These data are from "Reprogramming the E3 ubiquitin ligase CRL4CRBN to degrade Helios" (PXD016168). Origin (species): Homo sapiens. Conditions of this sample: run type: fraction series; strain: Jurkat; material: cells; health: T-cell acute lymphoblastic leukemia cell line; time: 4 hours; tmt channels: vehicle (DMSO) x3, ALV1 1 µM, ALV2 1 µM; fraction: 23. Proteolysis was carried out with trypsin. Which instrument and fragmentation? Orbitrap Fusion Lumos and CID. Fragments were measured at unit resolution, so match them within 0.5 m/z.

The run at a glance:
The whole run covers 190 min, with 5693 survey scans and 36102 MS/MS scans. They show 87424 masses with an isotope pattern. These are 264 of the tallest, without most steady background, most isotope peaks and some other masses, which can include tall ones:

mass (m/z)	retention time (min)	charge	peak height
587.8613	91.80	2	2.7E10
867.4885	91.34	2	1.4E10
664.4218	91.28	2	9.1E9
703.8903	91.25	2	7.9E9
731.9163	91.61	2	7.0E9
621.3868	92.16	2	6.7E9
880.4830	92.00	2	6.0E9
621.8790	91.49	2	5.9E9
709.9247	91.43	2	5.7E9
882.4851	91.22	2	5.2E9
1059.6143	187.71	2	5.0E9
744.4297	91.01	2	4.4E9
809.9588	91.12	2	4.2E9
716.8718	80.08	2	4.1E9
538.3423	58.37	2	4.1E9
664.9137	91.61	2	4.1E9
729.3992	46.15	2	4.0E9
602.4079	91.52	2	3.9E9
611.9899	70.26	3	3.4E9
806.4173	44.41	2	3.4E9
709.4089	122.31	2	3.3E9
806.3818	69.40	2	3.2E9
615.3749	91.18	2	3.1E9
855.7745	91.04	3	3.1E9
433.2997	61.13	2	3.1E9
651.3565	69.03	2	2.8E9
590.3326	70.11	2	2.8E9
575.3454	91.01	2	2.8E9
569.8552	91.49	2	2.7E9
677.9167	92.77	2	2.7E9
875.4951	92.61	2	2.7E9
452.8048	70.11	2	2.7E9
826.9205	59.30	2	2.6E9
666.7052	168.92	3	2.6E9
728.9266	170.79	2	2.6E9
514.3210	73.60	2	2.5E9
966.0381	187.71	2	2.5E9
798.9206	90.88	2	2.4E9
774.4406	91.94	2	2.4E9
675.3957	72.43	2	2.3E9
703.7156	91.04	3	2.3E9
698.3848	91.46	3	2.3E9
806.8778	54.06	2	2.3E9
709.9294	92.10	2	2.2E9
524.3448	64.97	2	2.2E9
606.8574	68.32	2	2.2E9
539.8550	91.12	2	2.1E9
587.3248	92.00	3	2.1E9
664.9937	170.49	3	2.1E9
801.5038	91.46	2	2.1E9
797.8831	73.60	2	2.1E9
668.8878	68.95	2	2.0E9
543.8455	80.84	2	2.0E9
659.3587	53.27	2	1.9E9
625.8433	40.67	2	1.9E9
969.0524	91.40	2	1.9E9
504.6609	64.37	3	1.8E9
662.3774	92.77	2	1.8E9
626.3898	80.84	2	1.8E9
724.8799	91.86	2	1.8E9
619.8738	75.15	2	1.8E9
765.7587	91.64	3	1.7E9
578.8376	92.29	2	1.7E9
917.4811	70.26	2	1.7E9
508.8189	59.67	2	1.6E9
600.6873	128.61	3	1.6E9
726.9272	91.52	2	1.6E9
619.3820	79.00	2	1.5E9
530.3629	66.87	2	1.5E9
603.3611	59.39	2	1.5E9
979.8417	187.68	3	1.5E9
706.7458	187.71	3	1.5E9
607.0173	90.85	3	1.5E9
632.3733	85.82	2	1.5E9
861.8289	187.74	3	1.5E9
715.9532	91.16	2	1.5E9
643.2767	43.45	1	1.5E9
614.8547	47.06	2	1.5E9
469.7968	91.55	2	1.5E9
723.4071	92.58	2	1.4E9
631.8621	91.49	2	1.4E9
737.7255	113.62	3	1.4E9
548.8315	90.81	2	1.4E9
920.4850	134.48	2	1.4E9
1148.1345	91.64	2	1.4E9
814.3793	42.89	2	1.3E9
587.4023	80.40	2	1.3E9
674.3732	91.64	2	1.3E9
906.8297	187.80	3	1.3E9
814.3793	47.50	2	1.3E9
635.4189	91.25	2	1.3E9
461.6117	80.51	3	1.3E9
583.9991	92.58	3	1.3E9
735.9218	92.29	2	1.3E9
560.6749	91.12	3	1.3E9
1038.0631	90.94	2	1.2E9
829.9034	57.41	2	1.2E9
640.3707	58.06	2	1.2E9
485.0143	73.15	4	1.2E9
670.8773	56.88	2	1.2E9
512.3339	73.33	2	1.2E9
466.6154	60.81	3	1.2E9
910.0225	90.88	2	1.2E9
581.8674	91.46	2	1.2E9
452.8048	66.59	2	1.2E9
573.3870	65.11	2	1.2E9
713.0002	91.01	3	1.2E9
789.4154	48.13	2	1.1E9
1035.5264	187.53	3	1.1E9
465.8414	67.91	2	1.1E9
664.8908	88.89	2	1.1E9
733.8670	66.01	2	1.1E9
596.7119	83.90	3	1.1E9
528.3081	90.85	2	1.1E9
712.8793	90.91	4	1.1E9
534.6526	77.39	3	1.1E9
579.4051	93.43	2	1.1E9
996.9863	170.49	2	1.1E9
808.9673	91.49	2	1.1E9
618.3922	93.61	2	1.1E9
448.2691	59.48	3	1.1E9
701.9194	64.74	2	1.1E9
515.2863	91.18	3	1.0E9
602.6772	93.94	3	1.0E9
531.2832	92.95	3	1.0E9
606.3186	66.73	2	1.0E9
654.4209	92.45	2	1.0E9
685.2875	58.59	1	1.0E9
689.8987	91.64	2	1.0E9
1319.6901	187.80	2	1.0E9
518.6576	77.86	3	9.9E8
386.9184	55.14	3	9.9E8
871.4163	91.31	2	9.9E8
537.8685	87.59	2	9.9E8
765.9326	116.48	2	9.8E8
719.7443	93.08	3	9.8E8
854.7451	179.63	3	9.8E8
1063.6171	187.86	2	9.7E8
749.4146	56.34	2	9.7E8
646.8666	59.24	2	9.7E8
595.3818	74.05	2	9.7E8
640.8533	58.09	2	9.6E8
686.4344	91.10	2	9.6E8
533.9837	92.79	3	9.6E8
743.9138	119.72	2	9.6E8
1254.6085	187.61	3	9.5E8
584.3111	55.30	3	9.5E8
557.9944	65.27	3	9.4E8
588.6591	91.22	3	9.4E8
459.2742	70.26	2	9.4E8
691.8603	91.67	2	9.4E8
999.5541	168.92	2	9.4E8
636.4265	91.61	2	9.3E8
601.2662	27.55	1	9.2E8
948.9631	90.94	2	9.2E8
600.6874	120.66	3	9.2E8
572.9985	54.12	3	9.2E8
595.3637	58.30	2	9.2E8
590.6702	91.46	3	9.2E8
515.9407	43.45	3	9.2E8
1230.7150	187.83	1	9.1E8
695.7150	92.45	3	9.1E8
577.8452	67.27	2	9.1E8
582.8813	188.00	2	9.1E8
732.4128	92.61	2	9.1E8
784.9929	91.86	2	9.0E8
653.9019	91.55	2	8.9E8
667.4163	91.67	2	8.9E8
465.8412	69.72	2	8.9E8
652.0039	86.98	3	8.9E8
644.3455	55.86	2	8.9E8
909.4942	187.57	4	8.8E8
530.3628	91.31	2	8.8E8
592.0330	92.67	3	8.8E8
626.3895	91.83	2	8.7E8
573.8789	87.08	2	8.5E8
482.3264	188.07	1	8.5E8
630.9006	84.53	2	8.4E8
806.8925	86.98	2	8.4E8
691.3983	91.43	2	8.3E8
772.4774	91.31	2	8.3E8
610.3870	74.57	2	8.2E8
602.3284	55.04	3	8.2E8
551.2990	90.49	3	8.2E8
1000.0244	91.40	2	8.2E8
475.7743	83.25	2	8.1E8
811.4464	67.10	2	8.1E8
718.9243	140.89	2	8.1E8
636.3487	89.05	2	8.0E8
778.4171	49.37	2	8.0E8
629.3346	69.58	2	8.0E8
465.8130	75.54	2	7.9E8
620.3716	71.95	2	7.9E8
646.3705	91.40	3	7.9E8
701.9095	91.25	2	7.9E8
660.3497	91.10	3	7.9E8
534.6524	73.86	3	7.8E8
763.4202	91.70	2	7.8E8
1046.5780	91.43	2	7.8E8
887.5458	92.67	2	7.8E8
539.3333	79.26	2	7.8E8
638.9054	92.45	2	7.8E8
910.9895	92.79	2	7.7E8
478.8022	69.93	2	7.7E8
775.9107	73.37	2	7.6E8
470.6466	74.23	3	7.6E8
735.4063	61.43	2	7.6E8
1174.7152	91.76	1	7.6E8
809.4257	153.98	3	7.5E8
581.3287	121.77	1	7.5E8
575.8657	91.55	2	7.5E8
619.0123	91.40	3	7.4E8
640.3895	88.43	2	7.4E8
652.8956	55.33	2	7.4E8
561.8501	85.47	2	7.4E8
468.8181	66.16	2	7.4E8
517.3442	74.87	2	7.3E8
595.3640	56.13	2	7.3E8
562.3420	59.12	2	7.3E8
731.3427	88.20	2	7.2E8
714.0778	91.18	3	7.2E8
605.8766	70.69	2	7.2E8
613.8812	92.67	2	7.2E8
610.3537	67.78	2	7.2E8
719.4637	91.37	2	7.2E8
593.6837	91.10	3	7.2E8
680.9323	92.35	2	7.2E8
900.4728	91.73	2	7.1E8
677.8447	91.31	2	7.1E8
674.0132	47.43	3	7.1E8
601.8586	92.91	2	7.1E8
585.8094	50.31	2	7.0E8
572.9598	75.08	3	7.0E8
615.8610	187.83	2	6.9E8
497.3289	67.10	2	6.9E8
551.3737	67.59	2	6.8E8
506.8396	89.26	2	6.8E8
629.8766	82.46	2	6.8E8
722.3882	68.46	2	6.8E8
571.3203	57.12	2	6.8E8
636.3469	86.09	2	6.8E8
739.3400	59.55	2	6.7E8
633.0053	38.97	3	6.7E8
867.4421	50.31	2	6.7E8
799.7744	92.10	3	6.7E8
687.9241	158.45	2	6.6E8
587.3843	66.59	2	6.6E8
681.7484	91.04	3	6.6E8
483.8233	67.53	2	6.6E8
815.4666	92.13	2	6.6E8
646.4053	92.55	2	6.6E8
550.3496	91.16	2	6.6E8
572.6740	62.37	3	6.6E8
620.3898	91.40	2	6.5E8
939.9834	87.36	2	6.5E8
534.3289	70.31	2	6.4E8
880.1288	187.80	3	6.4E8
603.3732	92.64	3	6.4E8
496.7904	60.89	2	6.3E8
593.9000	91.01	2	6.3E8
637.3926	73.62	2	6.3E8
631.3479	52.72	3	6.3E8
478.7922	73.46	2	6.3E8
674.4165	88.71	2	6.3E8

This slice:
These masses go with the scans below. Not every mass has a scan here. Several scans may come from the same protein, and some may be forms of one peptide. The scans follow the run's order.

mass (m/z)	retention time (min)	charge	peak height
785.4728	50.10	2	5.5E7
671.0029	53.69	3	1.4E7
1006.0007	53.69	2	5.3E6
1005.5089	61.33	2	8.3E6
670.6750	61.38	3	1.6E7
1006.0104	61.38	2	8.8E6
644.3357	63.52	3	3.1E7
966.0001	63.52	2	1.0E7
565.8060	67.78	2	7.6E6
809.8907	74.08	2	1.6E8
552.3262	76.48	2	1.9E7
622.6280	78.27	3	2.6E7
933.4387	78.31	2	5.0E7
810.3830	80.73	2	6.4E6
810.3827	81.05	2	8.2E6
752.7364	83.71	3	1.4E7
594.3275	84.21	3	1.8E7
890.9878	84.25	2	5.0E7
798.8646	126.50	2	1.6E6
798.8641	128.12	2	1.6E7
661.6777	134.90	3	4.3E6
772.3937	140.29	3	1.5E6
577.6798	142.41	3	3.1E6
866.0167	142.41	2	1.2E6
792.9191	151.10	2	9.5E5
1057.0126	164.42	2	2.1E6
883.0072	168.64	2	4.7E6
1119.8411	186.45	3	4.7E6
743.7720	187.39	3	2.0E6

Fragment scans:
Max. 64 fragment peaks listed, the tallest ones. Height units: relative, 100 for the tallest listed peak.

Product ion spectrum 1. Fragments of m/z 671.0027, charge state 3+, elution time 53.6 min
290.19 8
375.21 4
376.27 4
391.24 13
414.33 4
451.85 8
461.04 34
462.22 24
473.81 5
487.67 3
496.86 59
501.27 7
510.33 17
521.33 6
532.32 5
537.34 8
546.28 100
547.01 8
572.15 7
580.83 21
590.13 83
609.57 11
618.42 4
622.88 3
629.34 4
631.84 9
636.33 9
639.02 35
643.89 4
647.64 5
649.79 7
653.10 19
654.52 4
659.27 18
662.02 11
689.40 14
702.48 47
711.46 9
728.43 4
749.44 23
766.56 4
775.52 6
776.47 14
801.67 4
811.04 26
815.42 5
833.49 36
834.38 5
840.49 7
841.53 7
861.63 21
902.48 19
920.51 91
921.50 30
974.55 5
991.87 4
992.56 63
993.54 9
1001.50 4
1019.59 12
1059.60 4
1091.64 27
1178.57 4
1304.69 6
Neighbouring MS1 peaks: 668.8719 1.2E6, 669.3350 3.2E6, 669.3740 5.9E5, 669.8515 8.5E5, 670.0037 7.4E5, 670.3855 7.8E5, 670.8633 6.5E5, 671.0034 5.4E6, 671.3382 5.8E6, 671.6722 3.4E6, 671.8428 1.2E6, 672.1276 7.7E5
Candidate: [TMT6plex]-QDYLN[Deamidated]GAVSGSVQATDR (confidence 95%)
Peak annotations:
- y2 +DR, 290.19
- y3 +T, 391.24
- y6 +VQA, 689.40
- y7 +S, 776.47
- y8 +G, 833.49
- y9 +S, 920.51
- y9(2+), 461.04
- y10 +V, 1019.59
- y10(2+), 510.33
- y13(2+) +N[Deamidated]GA, 631.84
- b3 +[TMT6plex]-QDY, 636.33
- b4 +L, 749.44
- b7 +N[Deamidated]GA, 992.56
- b7(2+), 496.86
- b8 +V, 1091.64
- b9 +S, 1178.57
- b9(2+), 590.13
- b11(2+) +GS, 662.02
- b12(2+) +V, 711.46
- b13(2+) +Q, 775.52
- b14(2+) +A, 811.04
- b15(2+) +T, 861.63
- y8-18, 815.42
- y9-18, 902.48
- y9-18(2+), 451.85
- y10-18(2+), 501.27
- y13-18(2+), 622.88
- b7-18, 974.55
- b9-18(2+), 580.83
- b10-18(2+), 609.57
- b11-18, 1304.69
- b11-18(2+), 653.10
- b12-18(2+), 702.48
- b13-18(2+), 766.56
- b8(2+) or y11(2+), 546.28
- y8 M+1, 834.38
- b7 M+1, 993.54

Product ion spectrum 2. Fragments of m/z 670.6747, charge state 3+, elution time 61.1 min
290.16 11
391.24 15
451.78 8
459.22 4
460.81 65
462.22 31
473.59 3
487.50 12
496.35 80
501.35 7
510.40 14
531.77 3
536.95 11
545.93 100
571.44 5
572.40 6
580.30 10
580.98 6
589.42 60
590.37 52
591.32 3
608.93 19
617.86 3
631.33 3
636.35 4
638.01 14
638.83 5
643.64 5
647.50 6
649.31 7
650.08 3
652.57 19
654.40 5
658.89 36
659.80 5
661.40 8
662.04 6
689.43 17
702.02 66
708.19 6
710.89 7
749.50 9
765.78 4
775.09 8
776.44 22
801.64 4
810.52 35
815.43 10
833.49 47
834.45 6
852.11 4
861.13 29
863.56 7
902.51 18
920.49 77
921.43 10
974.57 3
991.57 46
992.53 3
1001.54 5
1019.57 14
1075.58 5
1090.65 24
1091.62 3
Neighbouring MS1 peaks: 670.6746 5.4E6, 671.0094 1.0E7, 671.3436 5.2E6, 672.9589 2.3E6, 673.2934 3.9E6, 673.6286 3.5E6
Compared with scan 1, the neutral mass is about 0.98 Da lighter. Recurring here: that scan's y2, y3, y6, y7, y8, y9(2+), y10 and y10(2+).
Candidate: [TMT6plex]-QDYLNGAVSGSVQATDR (confidence 99%)
Peak annotations:
- y2 +DR, 290.16
- y3 +T, 391.24
- y4 +A, 462.22
- y5 +Q, 590.37
- y6 +V, 689.43
- y7 +S, 776.44
- y8 +G, 833.49
- y9(2+) +S, 460.81
- y10 +V, 1019.57
- y10(2+), 510.40
- y13(2+) +NGA, 631.33
- b3 +[TMT6plex]-QDY, 636.35
- b4 +L, 749.50
- b5 +N, 863.56
- b7 +GA, 991.57
- b7(2+), 496.35
- b9(2+) +VS, 589.42
- b10(2+) +G, 617.86
- b11(2+) +S, 661.40
- b12(2+) +V, 710.89
- b13(2+) +Q, 775.09
- b14(2+) +A, 810.52
- b15(2+) +T, 861.13
- y5-18, 572.40
- y8-18, 815.43
- y10-18, 1001.54
- y10-18(2+), 501.35
- b7-17, 974.57
- b9-18(2+), 580.30
- b10-18(2+), 608.93
- b11-18(2+), 652.57
- b12-18(2+), 702.02
- b8-18(2+) or y11-18(2+), 536.95
- y11(2+) or b8(2+), 545.93
- b6-18 or y9-18, 902.51
- y9 or b6, 920.49
- y11 or b8, 1090.65
- y5 M+1, 591.32
- y8 M+1, 834.45
- b7 M+1, 992.53

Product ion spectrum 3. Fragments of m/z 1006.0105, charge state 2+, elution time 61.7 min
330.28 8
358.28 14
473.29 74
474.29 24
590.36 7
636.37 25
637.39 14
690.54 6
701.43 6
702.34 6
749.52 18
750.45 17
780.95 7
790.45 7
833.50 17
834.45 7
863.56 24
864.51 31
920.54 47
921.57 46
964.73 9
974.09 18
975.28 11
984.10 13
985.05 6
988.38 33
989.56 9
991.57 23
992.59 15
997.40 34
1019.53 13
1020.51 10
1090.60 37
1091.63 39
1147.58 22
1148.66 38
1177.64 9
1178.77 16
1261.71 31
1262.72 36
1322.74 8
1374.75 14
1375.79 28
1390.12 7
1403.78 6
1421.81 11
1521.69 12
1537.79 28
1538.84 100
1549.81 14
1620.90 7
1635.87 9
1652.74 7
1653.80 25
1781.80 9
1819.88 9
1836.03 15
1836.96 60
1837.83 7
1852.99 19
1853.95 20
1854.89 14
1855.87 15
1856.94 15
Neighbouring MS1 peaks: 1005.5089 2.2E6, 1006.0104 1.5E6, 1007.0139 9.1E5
The same neutral mass as scan 1, at another charge, but 8 min later. The peaks in common include that scan's b3, b4, b7, b8, b9, y8, y9 and y10.
Candidate: [TMT6plex]-QDYLN[Deamidated]GAVSGSVQATDR (confidence 90%)
Peak annotations:
- y5, 590.36
- y8 +GSV, 833.50
- y9 +S, 920.54
- y10 +V, 1019.53
- y11 +A, 1090.60
- y12 +G, 1147.58
- y13 +N[Deamidated], 1262.72
- y14 +L, 1375.79
- y15 +Y, 1538.84
- y16 +D, 1653.80
- b1 +[TMT6plex]-Q, 358.28
- b2 +D, 473.29
- b3 +Y, 636.37
- b4 +L, 749.52
- b5 +N[Deamidated], 864.51
- b7 +GA, 992.59
- b8 +V, 1091.63
- b9 +S, 1178.77
- b11 +GS, 1322.74
- b12 +V, 1421.81
- b13 +Q, 1549.81
- b14 +A, 1620.90
- b16 +TD, 1836.96
- y16-18, 1635.87
- b12-18, 1403.78
- b16-17, 1819.88
- a1, 330.28
- p-18(2+), 997.40
- b2 M+1, 474.29
- b3 M+1, 637.39
- y8 M+1, 834.45
- y10 M+1, 1020.51
- b16 M+1, 1837.83

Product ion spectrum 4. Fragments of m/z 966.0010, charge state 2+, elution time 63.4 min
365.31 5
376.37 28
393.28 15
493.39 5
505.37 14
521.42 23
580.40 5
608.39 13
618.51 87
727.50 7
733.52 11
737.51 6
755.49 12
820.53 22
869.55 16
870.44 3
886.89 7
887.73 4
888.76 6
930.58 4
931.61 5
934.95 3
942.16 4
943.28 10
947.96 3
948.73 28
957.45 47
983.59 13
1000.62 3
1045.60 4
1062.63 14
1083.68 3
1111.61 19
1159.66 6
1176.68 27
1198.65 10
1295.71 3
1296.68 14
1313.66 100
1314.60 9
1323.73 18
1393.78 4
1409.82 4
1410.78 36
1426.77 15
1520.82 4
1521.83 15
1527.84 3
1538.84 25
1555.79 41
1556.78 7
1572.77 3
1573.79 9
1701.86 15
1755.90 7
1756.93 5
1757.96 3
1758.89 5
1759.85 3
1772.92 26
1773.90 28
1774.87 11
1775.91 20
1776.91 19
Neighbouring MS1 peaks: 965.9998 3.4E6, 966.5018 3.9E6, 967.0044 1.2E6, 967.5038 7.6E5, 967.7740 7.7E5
Candidate: [TMT6plex]-YQSFNNQSDLEK[TMT6plex] (confidence 99%)
Peak annotations:
- y1 +K[TMT6plex], 376.37
- y2 +E, 505.37
- y3 +L, 618.51
- y4 +D, 733.52
- y5 +S, 820.53
- y6 +Q, 948.73
- y7 +N, 1062.63
- y8 +N, 1176.68
- y9 +F, 1323.73
- y10 +S, 1410.78
- y11 +Q, 1538.84
- b1 +[TMT6plex]-Y, 393.28
- b2 +Q, 521.42
- b3 +S, 608.39
- b4 +F, 755.49
- b5 +N, 869.55
- b6 +N, 983.59
- b7 +Q, 1111.61
- b8 +S, 1198.65
- b9 +D, 1313.66
- b10 +L, 1426.77
- b11 +E, 1555.79
- y6-18, 930.58
- y6-17, 931.61
- y7-17, 1045.60
- y8-17, 1159.66
- y10-17, 1393.78
- y11-18, 1520.82
- y11-17, 1521.83
- b4-18, 737.51
- b9-18, 1295.71
- b9-17, 1296.68
- b10-17, 1409.82
- a1, 365.31
- a2, 493.39
- a3, 580.40
- a4, 727.50
- a7, 1083.68
- a11, 1527.84
- p-18(2+), 957.45
- b5 M+1, 870.44
- b9 M+1, 1314.60
- b11 M+1, 1556.78

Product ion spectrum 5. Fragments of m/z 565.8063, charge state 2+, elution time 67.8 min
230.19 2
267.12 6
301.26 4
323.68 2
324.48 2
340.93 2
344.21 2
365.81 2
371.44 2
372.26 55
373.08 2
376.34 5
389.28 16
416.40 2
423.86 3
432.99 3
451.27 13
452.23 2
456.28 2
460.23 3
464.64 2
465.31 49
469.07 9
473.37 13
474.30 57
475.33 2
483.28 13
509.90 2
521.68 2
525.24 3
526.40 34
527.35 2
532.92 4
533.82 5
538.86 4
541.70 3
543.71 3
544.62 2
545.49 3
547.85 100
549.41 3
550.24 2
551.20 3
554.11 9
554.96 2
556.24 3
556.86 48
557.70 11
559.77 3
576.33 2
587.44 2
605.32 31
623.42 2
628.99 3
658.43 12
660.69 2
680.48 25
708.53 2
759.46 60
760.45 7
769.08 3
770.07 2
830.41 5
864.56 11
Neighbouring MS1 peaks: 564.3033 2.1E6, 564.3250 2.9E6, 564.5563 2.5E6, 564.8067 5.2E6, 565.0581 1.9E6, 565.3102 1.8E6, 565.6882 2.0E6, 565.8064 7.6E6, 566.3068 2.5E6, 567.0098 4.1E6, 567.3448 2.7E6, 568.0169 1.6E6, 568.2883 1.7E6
Candidate: [TMT6plex]-AAPGPGPSTF (confidence 99%)
Peak annotations:
- y2 +TF, 267.12
- y4 +PS, 451.27
- y6 +PG, 605.32
- y8 +PG, 759.46
- y9 +A, 830.41
- b1 +[TMT6plex]-A, 301.26
- b2 +A, 372.26
- b4 +PG, 526.40
- b5 +P, 623.42
- b6 +G, 680.48
- b8 +PS, 864.56
- p-18(2+), 556.86
- b2 M+1, 373.08
- y4 M+1, 452.23
- b4 M+1, 527.35
- y8 M+1, 760.45

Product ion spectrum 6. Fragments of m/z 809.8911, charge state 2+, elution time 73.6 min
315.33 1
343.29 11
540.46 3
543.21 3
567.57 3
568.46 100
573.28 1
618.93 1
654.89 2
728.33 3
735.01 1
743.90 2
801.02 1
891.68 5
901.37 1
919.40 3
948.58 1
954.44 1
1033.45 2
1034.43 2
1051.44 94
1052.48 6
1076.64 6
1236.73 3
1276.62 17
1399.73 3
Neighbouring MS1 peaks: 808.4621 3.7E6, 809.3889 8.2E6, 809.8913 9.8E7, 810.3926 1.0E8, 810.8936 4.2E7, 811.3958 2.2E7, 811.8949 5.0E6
Candidate: [TMT6plex]-LPQPPEGQC[Carbamidomethyl]YSN (confidence 99%)
Peak annotations:
- y4, 543.21
- y6 +GQ, 728.33
- y8 +PE, 954.44
- y9 +P, 1051.44
- y11 +PQ, 1276.62
- b1 +[TMT6plex]-L, 343.29
- b3 +PQ, 568.46
- b6 +PPE, 891.68
- b7 +G, 948.58
- b8 +Q, 1076.64
- b9 +C[Carbamidomethyl], 1236.73
- b10 +Y, 1399.73
- y9-18, 1033.45
- y9-17, 1034.43
- a1, 315.33
- a3, 540.46
- y9 M+1, 1052.48

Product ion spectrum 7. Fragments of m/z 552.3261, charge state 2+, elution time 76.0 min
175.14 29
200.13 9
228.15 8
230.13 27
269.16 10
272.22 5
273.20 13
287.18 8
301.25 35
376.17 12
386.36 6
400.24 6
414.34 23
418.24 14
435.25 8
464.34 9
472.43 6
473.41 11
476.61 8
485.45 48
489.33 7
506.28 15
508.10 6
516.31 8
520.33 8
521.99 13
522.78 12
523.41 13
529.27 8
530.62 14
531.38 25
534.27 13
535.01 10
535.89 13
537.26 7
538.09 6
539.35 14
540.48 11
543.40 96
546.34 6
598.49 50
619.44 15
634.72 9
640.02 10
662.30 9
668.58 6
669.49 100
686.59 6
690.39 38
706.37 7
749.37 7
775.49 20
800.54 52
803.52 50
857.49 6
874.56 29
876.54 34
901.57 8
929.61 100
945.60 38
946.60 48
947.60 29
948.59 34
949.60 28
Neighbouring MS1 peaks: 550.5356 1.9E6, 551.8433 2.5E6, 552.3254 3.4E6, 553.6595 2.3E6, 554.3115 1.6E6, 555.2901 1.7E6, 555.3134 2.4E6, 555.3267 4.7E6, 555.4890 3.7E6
Candidate: [TMT6plex]-ALALAMER (confidence 99%)
Peak annotations:
- y1 +R, 175.14
- y3 +ME, 435.25
- y4 +A, 506.28
- y5 +L, 619.44
- y6 +A, 690.39
- y7 +L, 803.52
- b1 +[TMT6plex]-A, 301.25
- b2 +L, 414.34
- b3 +A, 485.45
- b4 +L, 598.49
- b5 +A, 669.49
- b6 +M, 800.54
- b7 +E, 929.61
- y2-17, 287.18
- y3-17, 418.24
- y4-17, 489.33
- a1, 273.20
- a2, 386.36
- a7, 901.57
- p-18(2+), 543.40

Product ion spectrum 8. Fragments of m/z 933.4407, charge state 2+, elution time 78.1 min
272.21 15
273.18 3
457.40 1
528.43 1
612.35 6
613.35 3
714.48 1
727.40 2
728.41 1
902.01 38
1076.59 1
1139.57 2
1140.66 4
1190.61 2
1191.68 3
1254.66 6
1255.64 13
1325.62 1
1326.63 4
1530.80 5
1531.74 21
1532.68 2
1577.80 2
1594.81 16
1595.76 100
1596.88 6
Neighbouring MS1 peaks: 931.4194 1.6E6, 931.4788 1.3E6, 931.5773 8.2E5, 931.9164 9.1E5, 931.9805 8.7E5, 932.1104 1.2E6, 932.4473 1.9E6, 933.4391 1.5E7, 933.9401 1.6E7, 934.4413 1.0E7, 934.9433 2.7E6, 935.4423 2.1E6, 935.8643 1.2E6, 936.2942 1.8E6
Candidate: [TMT6plex]-VQAWYM[Oxidation]DDAPGDPR (confidence 99%)
Peak annotations:
- y2 +PR, 272.21
- y6, 612.35
- y7 +D, 727.40
- b2 +[TMT6plex]-VQ, 457.40
- b3 +A, 528.43
- b4 +W, 714.48
- b7 +YM[Oxidation]D, 1139.57
- b8 +D, 1254.66
- b9 +A, 1325.62
- b12 +PGD, 1594.81
- b12-17, 1577.80

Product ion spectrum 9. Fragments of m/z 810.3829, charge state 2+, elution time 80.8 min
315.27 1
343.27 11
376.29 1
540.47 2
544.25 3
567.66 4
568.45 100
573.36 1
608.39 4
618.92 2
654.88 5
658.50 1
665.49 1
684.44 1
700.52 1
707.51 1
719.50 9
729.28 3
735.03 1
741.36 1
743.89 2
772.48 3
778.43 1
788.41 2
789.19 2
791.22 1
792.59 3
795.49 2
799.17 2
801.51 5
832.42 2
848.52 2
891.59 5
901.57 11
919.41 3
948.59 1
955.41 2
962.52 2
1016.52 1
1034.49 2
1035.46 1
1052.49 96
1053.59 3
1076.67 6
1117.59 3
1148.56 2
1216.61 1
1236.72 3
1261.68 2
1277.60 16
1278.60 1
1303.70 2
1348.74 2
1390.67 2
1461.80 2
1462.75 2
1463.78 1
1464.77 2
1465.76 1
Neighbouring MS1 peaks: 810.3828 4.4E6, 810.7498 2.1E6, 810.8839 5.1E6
Compared with scan 6, this peptide measures about 0.98 Da heavier. The peaks in common include scan 6's b1, b3, b6, b7, b8 and b9.
Candidate: [TMT6plex]-LPQPPEGQC[Carbamidomethyl]YSN[Deamidated] (confidence 98%)
Peak annotations:
- y4, 544.25
- y6 +GQ, 729.28
- y9 +PPE, 1052.49
- y11 +PQ, 1277.60
- b1 +[TMT6plex]-L, 343.27
- b3 +PQ, 568.45
- b6 +PPE, 891.59
- b7 +G, 948.59
- b8 +Q, 1076.67
- b9 +C[Carbamidomethyl], 1236.72
- y9-18, 1034.49
- a3, 540.47
- p-18(2+), 801.51
- y9 M+1, 1053.59
- y11 M+1, 1278.60

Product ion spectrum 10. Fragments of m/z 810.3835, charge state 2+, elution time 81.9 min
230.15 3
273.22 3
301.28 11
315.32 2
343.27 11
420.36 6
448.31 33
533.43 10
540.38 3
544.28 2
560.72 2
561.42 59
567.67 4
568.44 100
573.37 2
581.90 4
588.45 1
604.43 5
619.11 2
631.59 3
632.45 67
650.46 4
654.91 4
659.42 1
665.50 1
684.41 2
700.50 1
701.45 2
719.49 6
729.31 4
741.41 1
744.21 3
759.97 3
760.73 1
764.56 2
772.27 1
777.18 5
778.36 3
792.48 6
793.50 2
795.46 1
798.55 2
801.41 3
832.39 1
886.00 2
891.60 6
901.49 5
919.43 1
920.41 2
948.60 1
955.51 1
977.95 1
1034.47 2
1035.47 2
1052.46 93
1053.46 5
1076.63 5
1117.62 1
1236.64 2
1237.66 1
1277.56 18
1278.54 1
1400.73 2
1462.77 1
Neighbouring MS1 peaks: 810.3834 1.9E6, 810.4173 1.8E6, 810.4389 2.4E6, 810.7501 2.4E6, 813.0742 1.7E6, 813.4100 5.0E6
The same precursor as scan 9. The peaks in common include scan 9's b3, b6, b7, b8, b9, y6, y9 and y11.
Candidate: [TMT6plex]-LPQPPEGQC[Carbamidomethyl]YSN[Deamidated] (confidence 85%) or something else (confidence 15%)
Peak annotations:
- y6, 729.31
- y9 +PPE, 1052.46
- y11 +PQ, 1277.56
- b1 +[TMT6plex]-L, 343.27
- b3 +PQ, 568.44
- b6 +PPE, 891.60
- b7 +G, 948.60
- b8 +Q, 1076.63
- b9 +C[Carbamidomethyl], 1236.64
- y9-18, 1034.47
- a3, 540.38
- p-18(2+), 801.41
- y9 M+1, 1053.46
- b9 M+1, 1237.66
- y11 M+1, 1278.54

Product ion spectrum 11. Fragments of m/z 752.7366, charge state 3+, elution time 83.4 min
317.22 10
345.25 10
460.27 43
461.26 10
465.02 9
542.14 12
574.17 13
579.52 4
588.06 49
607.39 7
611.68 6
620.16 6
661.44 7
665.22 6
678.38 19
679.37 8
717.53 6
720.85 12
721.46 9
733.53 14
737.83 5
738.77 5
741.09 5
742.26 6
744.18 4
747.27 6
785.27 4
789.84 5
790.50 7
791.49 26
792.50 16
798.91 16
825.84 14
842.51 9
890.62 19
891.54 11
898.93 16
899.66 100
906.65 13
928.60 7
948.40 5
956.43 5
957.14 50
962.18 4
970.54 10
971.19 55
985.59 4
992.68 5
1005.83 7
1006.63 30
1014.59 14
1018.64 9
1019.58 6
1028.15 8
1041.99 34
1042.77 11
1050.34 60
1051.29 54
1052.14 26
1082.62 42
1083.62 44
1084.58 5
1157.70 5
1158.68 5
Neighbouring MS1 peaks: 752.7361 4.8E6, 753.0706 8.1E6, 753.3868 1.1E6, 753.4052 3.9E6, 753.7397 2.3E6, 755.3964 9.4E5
Candidate: [TMT6plex]-DDFALVQRPGPGLSQEAAR (confidence 99%)
Peak annotations:
- y3 +AAR, 317.22
- y6 +SQE, 661.44
- y9 +PGL, 928.60
- y9(2+), 465.02
- y10 +G, 985.59
- y11 +P, 1082.62
- y11(2+), 542.14
- y12(2+) +R, 620.16
- y16(2+), 825.84
- y17(2+) +F, 898.93
- b1 +[TMT6plex]-D, 345.25
- b2 +D, 460.27
- b3 +F, 607.39
- b4 +A, 678.38
- b5 +L, 791.49
- b6 +V, 890.62
- b7 +Q, 1018.64
- b8(2+) +R, 588.06
- b13(2+), 798.91
- b16(2+) +SQE, 970.54
- b18(2+) +AA, 1041.99
- b8-17, 1157.70
- b2 M+1, 461.26
- b4 M+1, 679.37
- b5 M+1, 792.50
- b6 M+1, 891.54
- b7 M+1, 1019.58
- b8-17 M+1, 1158.68

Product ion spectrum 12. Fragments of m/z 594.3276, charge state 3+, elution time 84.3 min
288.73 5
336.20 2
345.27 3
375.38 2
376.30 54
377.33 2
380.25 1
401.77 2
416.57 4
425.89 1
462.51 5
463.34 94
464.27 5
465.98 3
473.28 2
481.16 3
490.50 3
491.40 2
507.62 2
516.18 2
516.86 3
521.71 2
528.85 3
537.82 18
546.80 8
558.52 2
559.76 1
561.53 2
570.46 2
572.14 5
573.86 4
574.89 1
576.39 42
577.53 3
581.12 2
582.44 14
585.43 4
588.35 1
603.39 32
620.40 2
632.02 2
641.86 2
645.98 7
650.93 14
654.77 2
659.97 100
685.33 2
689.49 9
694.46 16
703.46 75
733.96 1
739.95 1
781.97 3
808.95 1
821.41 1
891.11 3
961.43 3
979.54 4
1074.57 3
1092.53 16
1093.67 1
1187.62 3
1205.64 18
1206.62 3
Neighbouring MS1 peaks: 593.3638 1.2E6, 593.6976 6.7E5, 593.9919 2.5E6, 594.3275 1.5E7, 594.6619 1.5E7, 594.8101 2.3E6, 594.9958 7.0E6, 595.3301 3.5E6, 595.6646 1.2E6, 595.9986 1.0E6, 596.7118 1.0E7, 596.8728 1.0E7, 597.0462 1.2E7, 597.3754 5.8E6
Candidate: [TMT6plex]-AFQQVQVMEDK[TMT6plex] (confidence 95%)
Peak annotations:
- y1 +K[TMT6plex], 376.30
- y3 +ED, 620.40
- y8, 1205.64
- y8(2+), 603.39
- b3 +[TMT6plex]-AFQ, 576.39
- b9(2+), 645.98
- b10(2+) +D, 703.46
- y2-18, 473.28
- y8-18, 1187.62
- b10-18(2+), 694.46
- y1 M+1, 377.33
- b3 M+1, 577.53
- y8 M+1, 1206.62

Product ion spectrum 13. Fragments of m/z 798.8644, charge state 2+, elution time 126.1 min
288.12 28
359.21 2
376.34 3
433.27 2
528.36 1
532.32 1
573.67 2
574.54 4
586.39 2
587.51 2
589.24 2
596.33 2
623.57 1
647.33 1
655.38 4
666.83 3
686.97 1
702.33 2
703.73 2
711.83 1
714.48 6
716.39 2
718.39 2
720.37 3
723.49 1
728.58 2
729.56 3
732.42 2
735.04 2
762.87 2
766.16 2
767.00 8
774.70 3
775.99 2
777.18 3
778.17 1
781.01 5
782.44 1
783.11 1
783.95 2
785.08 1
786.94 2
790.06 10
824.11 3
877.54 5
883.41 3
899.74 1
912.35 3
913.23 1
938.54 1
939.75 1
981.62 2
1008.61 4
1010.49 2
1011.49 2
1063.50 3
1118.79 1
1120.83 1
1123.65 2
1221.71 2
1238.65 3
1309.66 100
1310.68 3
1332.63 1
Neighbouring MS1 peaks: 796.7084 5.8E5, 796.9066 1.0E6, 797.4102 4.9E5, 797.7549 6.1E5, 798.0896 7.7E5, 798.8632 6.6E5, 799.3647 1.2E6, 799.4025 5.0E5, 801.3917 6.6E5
Candidate: [TMT6plex]-VQAWYMDDAPGD (confidence 99%)
Peak annotations:
- y3 +PGD, 288.12
- y4 +A, 359.21
- y7 +MDD, 720.37
- y8 +Y, 883.41
- b4, 714.48
- b5 +Y, 877.54
- b6 +M, 1008.61
- b7 +D, 1123.65
- b8 +D, 1238.65
- b9 +A, 1309.66
- y7-18, 702.33
- b8-17, 1221.71
- p-18(2+), 790.06
- b9 M+1, 1310.68

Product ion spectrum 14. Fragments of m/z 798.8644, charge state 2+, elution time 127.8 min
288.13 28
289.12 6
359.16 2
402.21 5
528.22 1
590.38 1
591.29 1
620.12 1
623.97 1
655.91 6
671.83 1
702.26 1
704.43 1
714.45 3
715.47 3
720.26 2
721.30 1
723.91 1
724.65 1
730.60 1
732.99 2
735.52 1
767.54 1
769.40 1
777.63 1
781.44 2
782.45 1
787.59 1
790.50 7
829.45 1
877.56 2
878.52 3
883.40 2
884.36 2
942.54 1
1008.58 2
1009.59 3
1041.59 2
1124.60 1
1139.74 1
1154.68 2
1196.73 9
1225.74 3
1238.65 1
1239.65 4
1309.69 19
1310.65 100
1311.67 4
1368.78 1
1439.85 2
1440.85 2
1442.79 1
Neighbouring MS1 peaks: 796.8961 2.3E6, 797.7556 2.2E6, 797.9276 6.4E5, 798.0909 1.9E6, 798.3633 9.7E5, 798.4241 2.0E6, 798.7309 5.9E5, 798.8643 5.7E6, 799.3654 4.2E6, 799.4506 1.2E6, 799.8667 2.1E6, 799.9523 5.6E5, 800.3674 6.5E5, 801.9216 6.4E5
The same precursor as scan 13, but 2 min later. The peaks in common include scan 13's b5, b6, b8, b9, y3, y4, y7 and y8.
Candidate: [TMT6plex]-VQAWYMDDAPGD (confidence 99%)
Peak annotations:
- y3 +PGD, 288.13
- y4 +A, 359.16
- y7 +MDD, 720.26
- y8 +Y, 883.40
- b4, 714.45
- b5 +Y, 877.56
- b6 +M, 1008.58
- b8 +DD, 1238.65
- b9 +A, 1309.69
- y7 M+1, 721.30

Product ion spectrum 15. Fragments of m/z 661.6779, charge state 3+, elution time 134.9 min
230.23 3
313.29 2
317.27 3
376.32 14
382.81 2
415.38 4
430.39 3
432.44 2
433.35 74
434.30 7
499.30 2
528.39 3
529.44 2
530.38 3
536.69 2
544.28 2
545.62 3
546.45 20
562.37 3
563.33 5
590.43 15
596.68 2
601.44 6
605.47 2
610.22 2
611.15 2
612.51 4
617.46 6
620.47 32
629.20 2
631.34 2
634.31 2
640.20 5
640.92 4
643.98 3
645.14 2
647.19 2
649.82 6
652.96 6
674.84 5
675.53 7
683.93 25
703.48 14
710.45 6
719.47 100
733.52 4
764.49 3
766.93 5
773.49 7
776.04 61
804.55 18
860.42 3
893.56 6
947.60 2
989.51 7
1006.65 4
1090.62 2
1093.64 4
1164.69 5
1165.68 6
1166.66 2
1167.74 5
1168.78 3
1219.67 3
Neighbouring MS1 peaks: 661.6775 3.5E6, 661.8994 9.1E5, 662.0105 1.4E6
Candidate: [TMT6plex]-DMSPLSETEM[Oxidation]ALGK[TMT6plex] (confidence 99%)
Peak annotations:
- y1 +K[TMT6plex], 376.32
- y2 +G, 433.35
- y3 +L, 546.45
- y4 +A, 617.46
- y5 +M[Oxidation], 764.49
- y5(2+), 382.81
- y6 +E, 893.56
- y8(2+) +ET, 562.37
- b3 +[TMT6plex]-DMS, 563.33
- b5 +PL, 773.49
- b6 +S, 860.42
- b7 +E, 989.51
- b8 +T, 1090.62
- b9 +E, 1219.67
- b10(2+) +M[Oxidation], 683.93
- b11(2+) +A, 719.47
- b12(2+) +L, 776.04
- b13(2+) +G, 804.55
- y2-18, 415.38
- y3-18, 528.39
- b12-18(2+), 766.93
- a1, 317.27
- y2 M+1, 434.30

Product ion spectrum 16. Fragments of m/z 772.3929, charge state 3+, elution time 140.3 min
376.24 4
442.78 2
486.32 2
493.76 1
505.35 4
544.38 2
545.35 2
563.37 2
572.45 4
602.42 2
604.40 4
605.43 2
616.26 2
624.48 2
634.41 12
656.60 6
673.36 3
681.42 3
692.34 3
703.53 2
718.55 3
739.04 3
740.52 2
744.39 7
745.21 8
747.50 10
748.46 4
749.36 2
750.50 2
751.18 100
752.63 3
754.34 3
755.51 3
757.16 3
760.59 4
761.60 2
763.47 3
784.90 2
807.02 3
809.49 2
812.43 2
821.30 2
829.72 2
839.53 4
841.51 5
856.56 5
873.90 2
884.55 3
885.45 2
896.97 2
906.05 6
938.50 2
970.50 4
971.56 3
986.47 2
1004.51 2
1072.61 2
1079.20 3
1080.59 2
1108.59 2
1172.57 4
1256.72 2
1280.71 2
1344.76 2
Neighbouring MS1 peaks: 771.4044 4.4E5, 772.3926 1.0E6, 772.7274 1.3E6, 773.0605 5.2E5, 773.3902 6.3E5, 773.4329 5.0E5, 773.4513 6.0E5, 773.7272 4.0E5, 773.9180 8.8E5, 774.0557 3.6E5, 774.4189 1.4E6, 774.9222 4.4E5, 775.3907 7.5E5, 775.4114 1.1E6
Candidate: [TMT6plex]-SEVM[Oxidation]FFADATSHLEEK[TMT6plex] (confidence 99%)
Peak annotations:
- y1 +K[TMT6plex], 376.24
- y2 +E, 505.35
- y3 +E, 634.41
- y4 +L, 747.50
- y5 +H, 884.55
- y5(2+), 442.78
- y8(2+) +ATS, 572.45
- y11(2+) +FAD, 739.04
- b3 +[TMT6plex]-SEV, 545.35
- b4 +M[Oxidation], 692.34
- b5 +F, 839.53
- b6 +F, 986.47
- b8 +AD, 1172.57
- b13(2+), 841.51
- b14(2+) +E, 906.05
- b15(2+) +E, 970.50
- y4 M+1, 748.46
- y5 M+1, 885.45

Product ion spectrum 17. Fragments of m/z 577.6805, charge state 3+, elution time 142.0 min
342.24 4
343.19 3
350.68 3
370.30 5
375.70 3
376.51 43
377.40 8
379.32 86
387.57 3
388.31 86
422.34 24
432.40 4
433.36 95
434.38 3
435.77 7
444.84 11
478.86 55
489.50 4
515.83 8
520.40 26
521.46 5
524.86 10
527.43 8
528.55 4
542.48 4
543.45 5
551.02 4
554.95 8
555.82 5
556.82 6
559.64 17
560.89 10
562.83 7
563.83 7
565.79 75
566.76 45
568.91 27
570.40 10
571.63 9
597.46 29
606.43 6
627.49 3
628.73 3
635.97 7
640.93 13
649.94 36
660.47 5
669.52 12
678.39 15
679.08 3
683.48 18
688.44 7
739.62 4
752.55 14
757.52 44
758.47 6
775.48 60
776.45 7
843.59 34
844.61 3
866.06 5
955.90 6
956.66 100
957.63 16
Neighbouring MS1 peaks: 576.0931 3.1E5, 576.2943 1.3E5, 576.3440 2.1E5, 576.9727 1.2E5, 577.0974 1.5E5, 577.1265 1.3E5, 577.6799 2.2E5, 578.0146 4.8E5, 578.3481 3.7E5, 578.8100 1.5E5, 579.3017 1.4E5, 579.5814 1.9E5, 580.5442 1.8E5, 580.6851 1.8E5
Candidate: [TMT6plex]-NIIIC[Carbamidomethyl]LPTGSGK[TMT6plex] (confidence 99%)
Peak annotations:
- y1 +K[TMT6plex], 376.51
- y2 +G, 433.36
- y3 +S, 520.40
- y6 +PTG, 775.48
- y6(2+), 388.31
- y7(2+) +L, 444.84
- y8(2+) +C[Carbamidomethyl], 524.86
- b3 +[TMT6plex]-NII, 570.40
- b4 +I, 683.48
- b5 +C[Carbamidomethyl], 843.59
- b5(2+), 422.34
- b6 +L, 956.66
- b6(2+), 478.86
- b7(2+) +P, 527.43
- b9(2+) +TG, 606.43
- b10(2+) +S, 649.94
- y5-18, 660.47
- y8-18(2+), 515.83
- b8-18(2+), 568.91
- b9-18(2+), 597.46
- b10-18(2+), 640.93
- b11-18(2+), 669.52
- a3, 542.48
- y5 or b11(2+), 678.39
- y1 M+1, 377.40
- y2 M+1, 434.38
- y3 M+1, 521.46
- y6 M+1, 776.45
- b5 M+1, 844.61
- b6 M+1, 957.63

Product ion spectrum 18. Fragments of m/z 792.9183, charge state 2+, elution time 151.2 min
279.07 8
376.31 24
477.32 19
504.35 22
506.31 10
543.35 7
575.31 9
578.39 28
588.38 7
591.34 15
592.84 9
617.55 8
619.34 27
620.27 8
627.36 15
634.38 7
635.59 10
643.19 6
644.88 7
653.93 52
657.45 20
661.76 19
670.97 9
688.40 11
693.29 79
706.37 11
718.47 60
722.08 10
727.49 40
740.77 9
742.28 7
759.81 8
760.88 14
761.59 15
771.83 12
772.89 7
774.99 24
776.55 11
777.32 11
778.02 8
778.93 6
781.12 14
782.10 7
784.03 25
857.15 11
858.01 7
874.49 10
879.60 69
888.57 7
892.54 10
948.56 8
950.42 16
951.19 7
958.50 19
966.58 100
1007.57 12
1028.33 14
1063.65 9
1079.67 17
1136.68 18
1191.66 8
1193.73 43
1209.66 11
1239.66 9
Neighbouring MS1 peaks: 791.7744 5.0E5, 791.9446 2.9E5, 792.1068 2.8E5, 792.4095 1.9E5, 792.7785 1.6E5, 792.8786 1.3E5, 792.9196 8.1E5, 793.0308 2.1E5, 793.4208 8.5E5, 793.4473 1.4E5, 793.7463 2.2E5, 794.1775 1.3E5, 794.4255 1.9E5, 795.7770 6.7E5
Candidate: MFIGGLSWDTTK[TMT6plex] (confidence 99%)
Peak annotations:
- y1 +K[TMT6plex], 376.31
- y2 +T, 477.32
- y3 +T, 578.39
- y4 +D, 693.29
- y5 +W, 879.60
- y6 +S, 966.58
- y7 +L, 1079.67
- y8 +G, 1136.68
- y9 +G, 1193.73
- y10(2+) +I, 653.93
- y11(2+) +F, 727.49
- b2 +MF, 279.07
- b5 +IGG, 506.31
- b6 +L, 619.34
- b7 +S, 706.37
- b8 +W, 892.54
- b9 +D, 1007.57
- b11 +TT, 1209.66
- y6-18, 948.56
- y9-18(2+), 588.38
- y10-18(2+), 644.88
- y11-18(2+), 718.47
- b7-18, 688.40
- b8-18, 874.49
- b11-18, 1191.66
- a6, 591.34
- p-18(2+), 784.03
- b6 M+1, 620.27

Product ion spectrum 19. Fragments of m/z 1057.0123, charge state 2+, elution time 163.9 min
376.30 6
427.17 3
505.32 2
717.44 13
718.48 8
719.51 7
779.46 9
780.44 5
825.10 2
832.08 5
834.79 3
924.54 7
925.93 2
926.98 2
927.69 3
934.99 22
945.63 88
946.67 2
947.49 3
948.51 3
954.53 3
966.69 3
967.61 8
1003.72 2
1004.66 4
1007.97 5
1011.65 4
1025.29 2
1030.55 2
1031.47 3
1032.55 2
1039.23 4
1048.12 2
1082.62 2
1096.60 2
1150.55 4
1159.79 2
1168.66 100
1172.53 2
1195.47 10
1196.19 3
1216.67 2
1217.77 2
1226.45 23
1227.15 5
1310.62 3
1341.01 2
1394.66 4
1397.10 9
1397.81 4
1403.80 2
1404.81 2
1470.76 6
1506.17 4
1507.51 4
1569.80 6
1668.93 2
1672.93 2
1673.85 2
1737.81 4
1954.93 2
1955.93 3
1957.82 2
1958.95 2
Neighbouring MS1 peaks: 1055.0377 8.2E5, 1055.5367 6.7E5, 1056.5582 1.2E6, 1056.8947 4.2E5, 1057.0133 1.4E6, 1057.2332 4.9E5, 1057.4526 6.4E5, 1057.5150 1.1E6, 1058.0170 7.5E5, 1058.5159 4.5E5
Candidate: unknown

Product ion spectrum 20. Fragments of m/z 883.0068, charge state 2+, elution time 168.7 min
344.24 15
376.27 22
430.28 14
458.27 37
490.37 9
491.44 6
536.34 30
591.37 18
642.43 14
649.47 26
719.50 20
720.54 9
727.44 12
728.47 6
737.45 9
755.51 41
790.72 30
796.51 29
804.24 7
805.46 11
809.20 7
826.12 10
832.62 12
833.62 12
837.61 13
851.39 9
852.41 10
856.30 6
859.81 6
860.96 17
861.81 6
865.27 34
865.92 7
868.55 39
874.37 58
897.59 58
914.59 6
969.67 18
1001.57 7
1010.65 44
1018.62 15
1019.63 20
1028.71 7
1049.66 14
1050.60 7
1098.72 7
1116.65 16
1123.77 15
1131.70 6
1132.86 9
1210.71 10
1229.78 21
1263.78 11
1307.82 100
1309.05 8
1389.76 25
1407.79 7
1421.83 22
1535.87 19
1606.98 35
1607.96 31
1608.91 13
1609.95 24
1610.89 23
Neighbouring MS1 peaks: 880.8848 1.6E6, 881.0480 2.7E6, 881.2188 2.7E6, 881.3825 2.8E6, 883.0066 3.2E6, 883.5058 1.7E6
Candidate: [TMT6plex]-NNPSLITFLC[Carbamidomethyl]K[TMT6plex] (confidence 99%)
Peak annotations:
- y1 +K[TMT6plex], 376.27
- y2 +C[Carbamidomethyl], 536.34
- y3 +L, 649.47
- y4 +F, 796.51
- y5 +T, 897.59
- y6 +I, 1010.65
- y7 +L, 1123.77
- y8 +S, 1210.71
- y9 +P, 1307.82
- y10 +N, 1421.83
- b1 +[TMT6plex]-N, 344.24
- b2 +N, 458.27
- b4 +PS, 642.43
- b5 +L, 755.51
- b6 +I, 868.55
- b7 +T, 969.67
- b8 +F, 1116.65
- b9 +L, 1229.78
- b10 +C[Carbamidomethyl], 1389.76
- b5-18, 737.45
- b8-18, 1098.72
- a2, 430.28
- a5, 727.44
- p-18(2+), 874.37

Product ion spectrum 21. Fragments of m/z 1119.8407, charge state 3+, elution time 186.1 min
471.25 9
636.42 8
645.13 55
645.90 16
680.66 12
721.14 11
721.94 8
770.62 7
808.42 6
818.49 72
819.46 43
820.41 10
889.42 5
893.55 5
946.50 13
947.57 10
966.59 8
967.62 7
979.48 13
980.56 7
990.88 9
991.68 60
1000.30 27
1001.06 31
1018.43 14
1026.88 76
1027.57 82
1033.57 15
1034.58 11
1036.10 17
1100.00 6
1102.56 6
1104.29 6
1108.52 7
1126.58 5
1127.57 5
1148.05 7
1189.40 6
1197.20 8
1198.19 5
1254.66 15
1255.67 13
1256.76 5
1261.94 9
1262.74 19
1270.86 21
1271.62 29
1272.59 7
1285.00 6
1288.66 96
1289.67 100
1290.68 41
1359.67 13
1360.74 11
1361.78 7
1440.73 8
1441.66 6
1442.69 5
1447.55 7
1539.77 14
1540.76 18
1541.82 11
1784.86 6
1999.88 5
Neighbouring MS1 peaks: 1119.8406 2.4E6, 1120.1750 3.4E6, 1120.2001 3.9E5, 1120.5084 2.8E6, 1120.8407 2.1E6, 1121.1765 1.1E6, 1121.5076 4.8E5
Candidate: [TMT6plex]-EQQC[Carbamidomethyl]GFFQWVDENTAPGTSGAPSWTGDR (confidence 90%)
Peak annotations:
- y7, 818.49
- y8 +A, 889.42
- y9 +G, 946.50
- y10 +S, 1033.57
- y13 +PGT, 1288.66
- y13(2+), 645.13
- y14 +A, 1359.67
- y14(2+), 680.66
- b6, 979.48
- b7 +F, 1126.58
- b8 +Q, 1254.66
- b9 +W, 1440.73
- b9(2+), 721.14
- b10 +V, 1539.77
- b10(2+), 770.62
- b14(2+), 1000.30
- b21(2+), 1270.86
- y13-17, 1271.62
- b15-18(2+), 1026.88
- y7 M+1, 819.46
- y9 M+1, 947.57
- b6 M+1, 980.56
- y10 M+1, 1034.58
- b8 M+1, 1255.67
- y13-17 M+1, 1272.59
- y14 M+1, 1360.74
- b9 M+1, 1441.66

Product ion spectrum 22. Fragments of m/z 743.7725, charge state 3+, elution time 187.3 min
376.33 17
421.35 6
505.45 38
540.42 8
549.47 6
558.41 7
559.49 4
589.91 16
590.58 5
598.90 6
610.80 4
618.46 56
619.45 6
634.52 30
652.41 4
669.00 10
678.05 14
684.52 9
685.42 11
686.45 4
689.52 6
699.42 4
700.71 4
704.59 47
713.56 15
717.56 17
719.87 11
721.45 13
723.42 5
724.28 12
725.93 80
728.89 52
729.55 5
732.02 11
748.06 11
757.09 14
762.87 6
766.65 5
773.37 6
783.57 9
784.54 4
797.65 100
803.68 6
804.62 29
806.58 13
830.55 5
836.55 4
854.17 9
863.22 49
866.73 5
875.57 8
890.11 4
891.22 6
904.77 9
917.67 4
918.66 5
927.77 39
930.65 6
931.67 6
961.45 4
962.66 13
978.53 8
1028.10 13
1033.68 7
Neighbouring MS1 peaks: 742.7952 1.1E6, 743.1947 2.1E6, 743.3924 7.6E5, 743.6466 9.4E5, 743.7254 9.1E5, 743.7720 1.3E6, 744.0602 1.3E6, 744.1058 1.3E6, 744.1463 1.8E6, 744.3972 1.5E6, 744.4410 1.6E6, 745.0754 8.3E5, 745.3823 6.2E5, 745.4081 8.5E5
Candidate: [TMT6plex]-VNIHGIFSVASASVIEK[TMT6plex] (confidence 99%)
Peak annotations:
- y1 +K[TMT6plex], 376.33
- y2 +E, 505.45
- y3 +I, 618.46
- y4 +V, 717.56
- y5 +S, 804.62
- y6 +A, 875.57
- y7 +S, 962.66
- y8 +A, 1033.68
- b8(2+), 549.47
- b9(2+) +V, 598.90
- b11(2+) +AS, 678.05
- b12(2+) +A, 713.56
- b13(2+) +S, 757.09
- b14(2+) +V, 806.58
- b15(2+) +I, 863.22
- b16(2+) +E, 927.77
- b9-18(2+), 589.91
- b11-18(2+), 669.00
- b12-18(2+), 704.59
- b13-18(2+), 748.06
- b14-18(2+), 797.65
- b15-18(2+), 854.17
- b10(2+) or y16(3+), 634.52
- y3 M+1, 619.45

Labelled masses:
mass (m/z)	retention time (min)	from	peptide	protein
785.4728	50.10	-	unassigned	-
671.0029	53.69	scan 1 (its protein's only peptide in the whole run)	[TMT6plex]-QDYLN[Deamidated]GAVSGSVQATDR	UBE2Q1 (rests on one peptide)
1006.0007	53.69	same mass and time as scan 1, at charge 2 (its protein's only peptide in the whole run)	[TMT6plex]-QDYLN[Deamidated]GAVSGSVQATDR	UBE2Q1 (rests on one peptide)
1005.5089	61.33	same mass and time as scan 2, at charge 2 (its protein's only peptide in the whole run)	[TMT6plex]-QDYLNGAVSGSVQATDR	UBE2Q1 (rests on one peptide)
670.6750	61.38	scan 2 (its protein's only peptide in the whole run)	[TMT6plex]-QDYLNGAVSGSVQATDR	UBE2Q1 (rests on one peptide)
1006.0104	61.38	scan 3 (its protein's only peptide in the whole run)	[TMT6plex]-QDYLN[Deamidated]GAVSGSVQATDR	UBE2Q1 (rests on one peptide)
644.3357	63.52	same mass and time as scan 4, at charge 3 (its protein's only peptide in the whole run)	[TMT6plex]-YQSFNNQSDLEK[TMT6plex]	PRIM1 (rests on one peptide)
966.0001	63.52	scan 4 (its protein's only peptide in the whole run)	[TMT6plex]-YQSFNNQSDLEK[TMT6plex]	PRIM1 (rests on one peptide)
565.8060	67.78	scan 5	[TMT6plex]-AAPGPGPSTF	NUP214
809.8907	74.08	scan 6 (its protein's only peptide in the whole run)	[TMT6plex]-LPQPPEGQC[Carbamidomethyl]YSN	UBE2V1 (rests on one peptide)
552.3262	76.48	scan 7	[TMT6plex]-ALALAMER	PSMB6
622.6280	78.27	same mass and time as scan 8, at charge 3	[TMT6plex]-VQAWYM[Oxidation]DDAPGDPR	ADI1
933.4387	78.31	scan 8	[TMT6plex]-VQAWYM[Oxidation]DDAPGDPR	ADI1
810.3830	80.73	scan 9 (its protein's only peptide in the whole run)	[TMT6plex]-LPQPPEGQC[Carbamidomethyl]YSN[Deamidated]	UBE2V1 (rests on one peptide)
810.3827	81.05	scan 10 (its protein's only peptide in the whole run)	[TMT6plex]-LPQPPEGQC[Carbamidomethyl]YSN[Deamidated]	UBE2V1 (rests on one peptide)
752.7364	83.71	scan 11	[TMT6plex]-DDFALVQRPGPGLSQEAAR	CC2D1A
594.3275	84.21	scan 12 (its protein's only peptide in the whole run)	[TMT6plex]-AFQQVQVMEDK[TMT6plex]	PLEKHH2 (rests on one peptide)
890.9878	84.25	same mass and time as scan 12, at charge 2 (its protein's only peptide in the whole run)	[TMT6plex]-AFQQVQVMEDK[TMT6plex]	PLEKHH2 (rests on one peptide)
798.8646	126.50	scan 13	[TMT6plex]-VQAWYMDDAPGD	ADI1
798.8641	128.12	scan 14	[TMT6plex]-VQAWYMDDAPGD	ADI1
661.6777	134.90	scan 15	[TMT6plex]-DMSPLSETEM[Oxidation]ALGK[TMT6plex]	MAP4
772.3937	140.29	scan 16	[TMT6plex]-SEVM[Oxidation]FFADATSHLEEK[TMT6plex]	WDR3
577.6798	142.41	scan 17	[TMT6plex]-NIIIC[Carbamidomethyl]LPTGSGK[TMT6plex]	IFIH1
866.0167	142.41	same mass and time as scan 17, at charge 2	[TMT6plex]-NIIIC[Carbamidomethyl]LPTGSGK[TMT6plex]	IFIH1
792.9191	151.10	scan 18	MFIGGLSWDTTK[TMT6plex]	HNRNPD
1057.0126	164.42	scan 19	unassigned	-
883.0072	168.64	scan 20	[TMT6plex]-NNPSLITFLC[Carbamidomethyl]K[TMT6plex]	IFIH1
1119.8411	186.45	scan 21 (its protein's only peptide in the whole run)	[TMT6plex]-EQQC[Carbamidomethyl]GFFQWVDENTAPGTSGAPSWTGDR	TOP3A (rests on one peptide)
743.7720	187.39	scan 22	[TMT6plex]-VNIHGIFSVASASVIEK[TMT6plex]	HSPA4L

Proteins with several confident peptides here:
- Scans 8, 13 and 14: 2 peptides of Acireductone dioxygenase (ADI1, Q9BV57). These scans cover residues 2-15 of its 179 residues.
- Scans 17 and 20: 2 peptides of Interferon-induced helicase C domain-containing protein 1 (IFIH1, Q9BYX4). These scans cover residues 324-335 and 898-908 of its 1025 residues.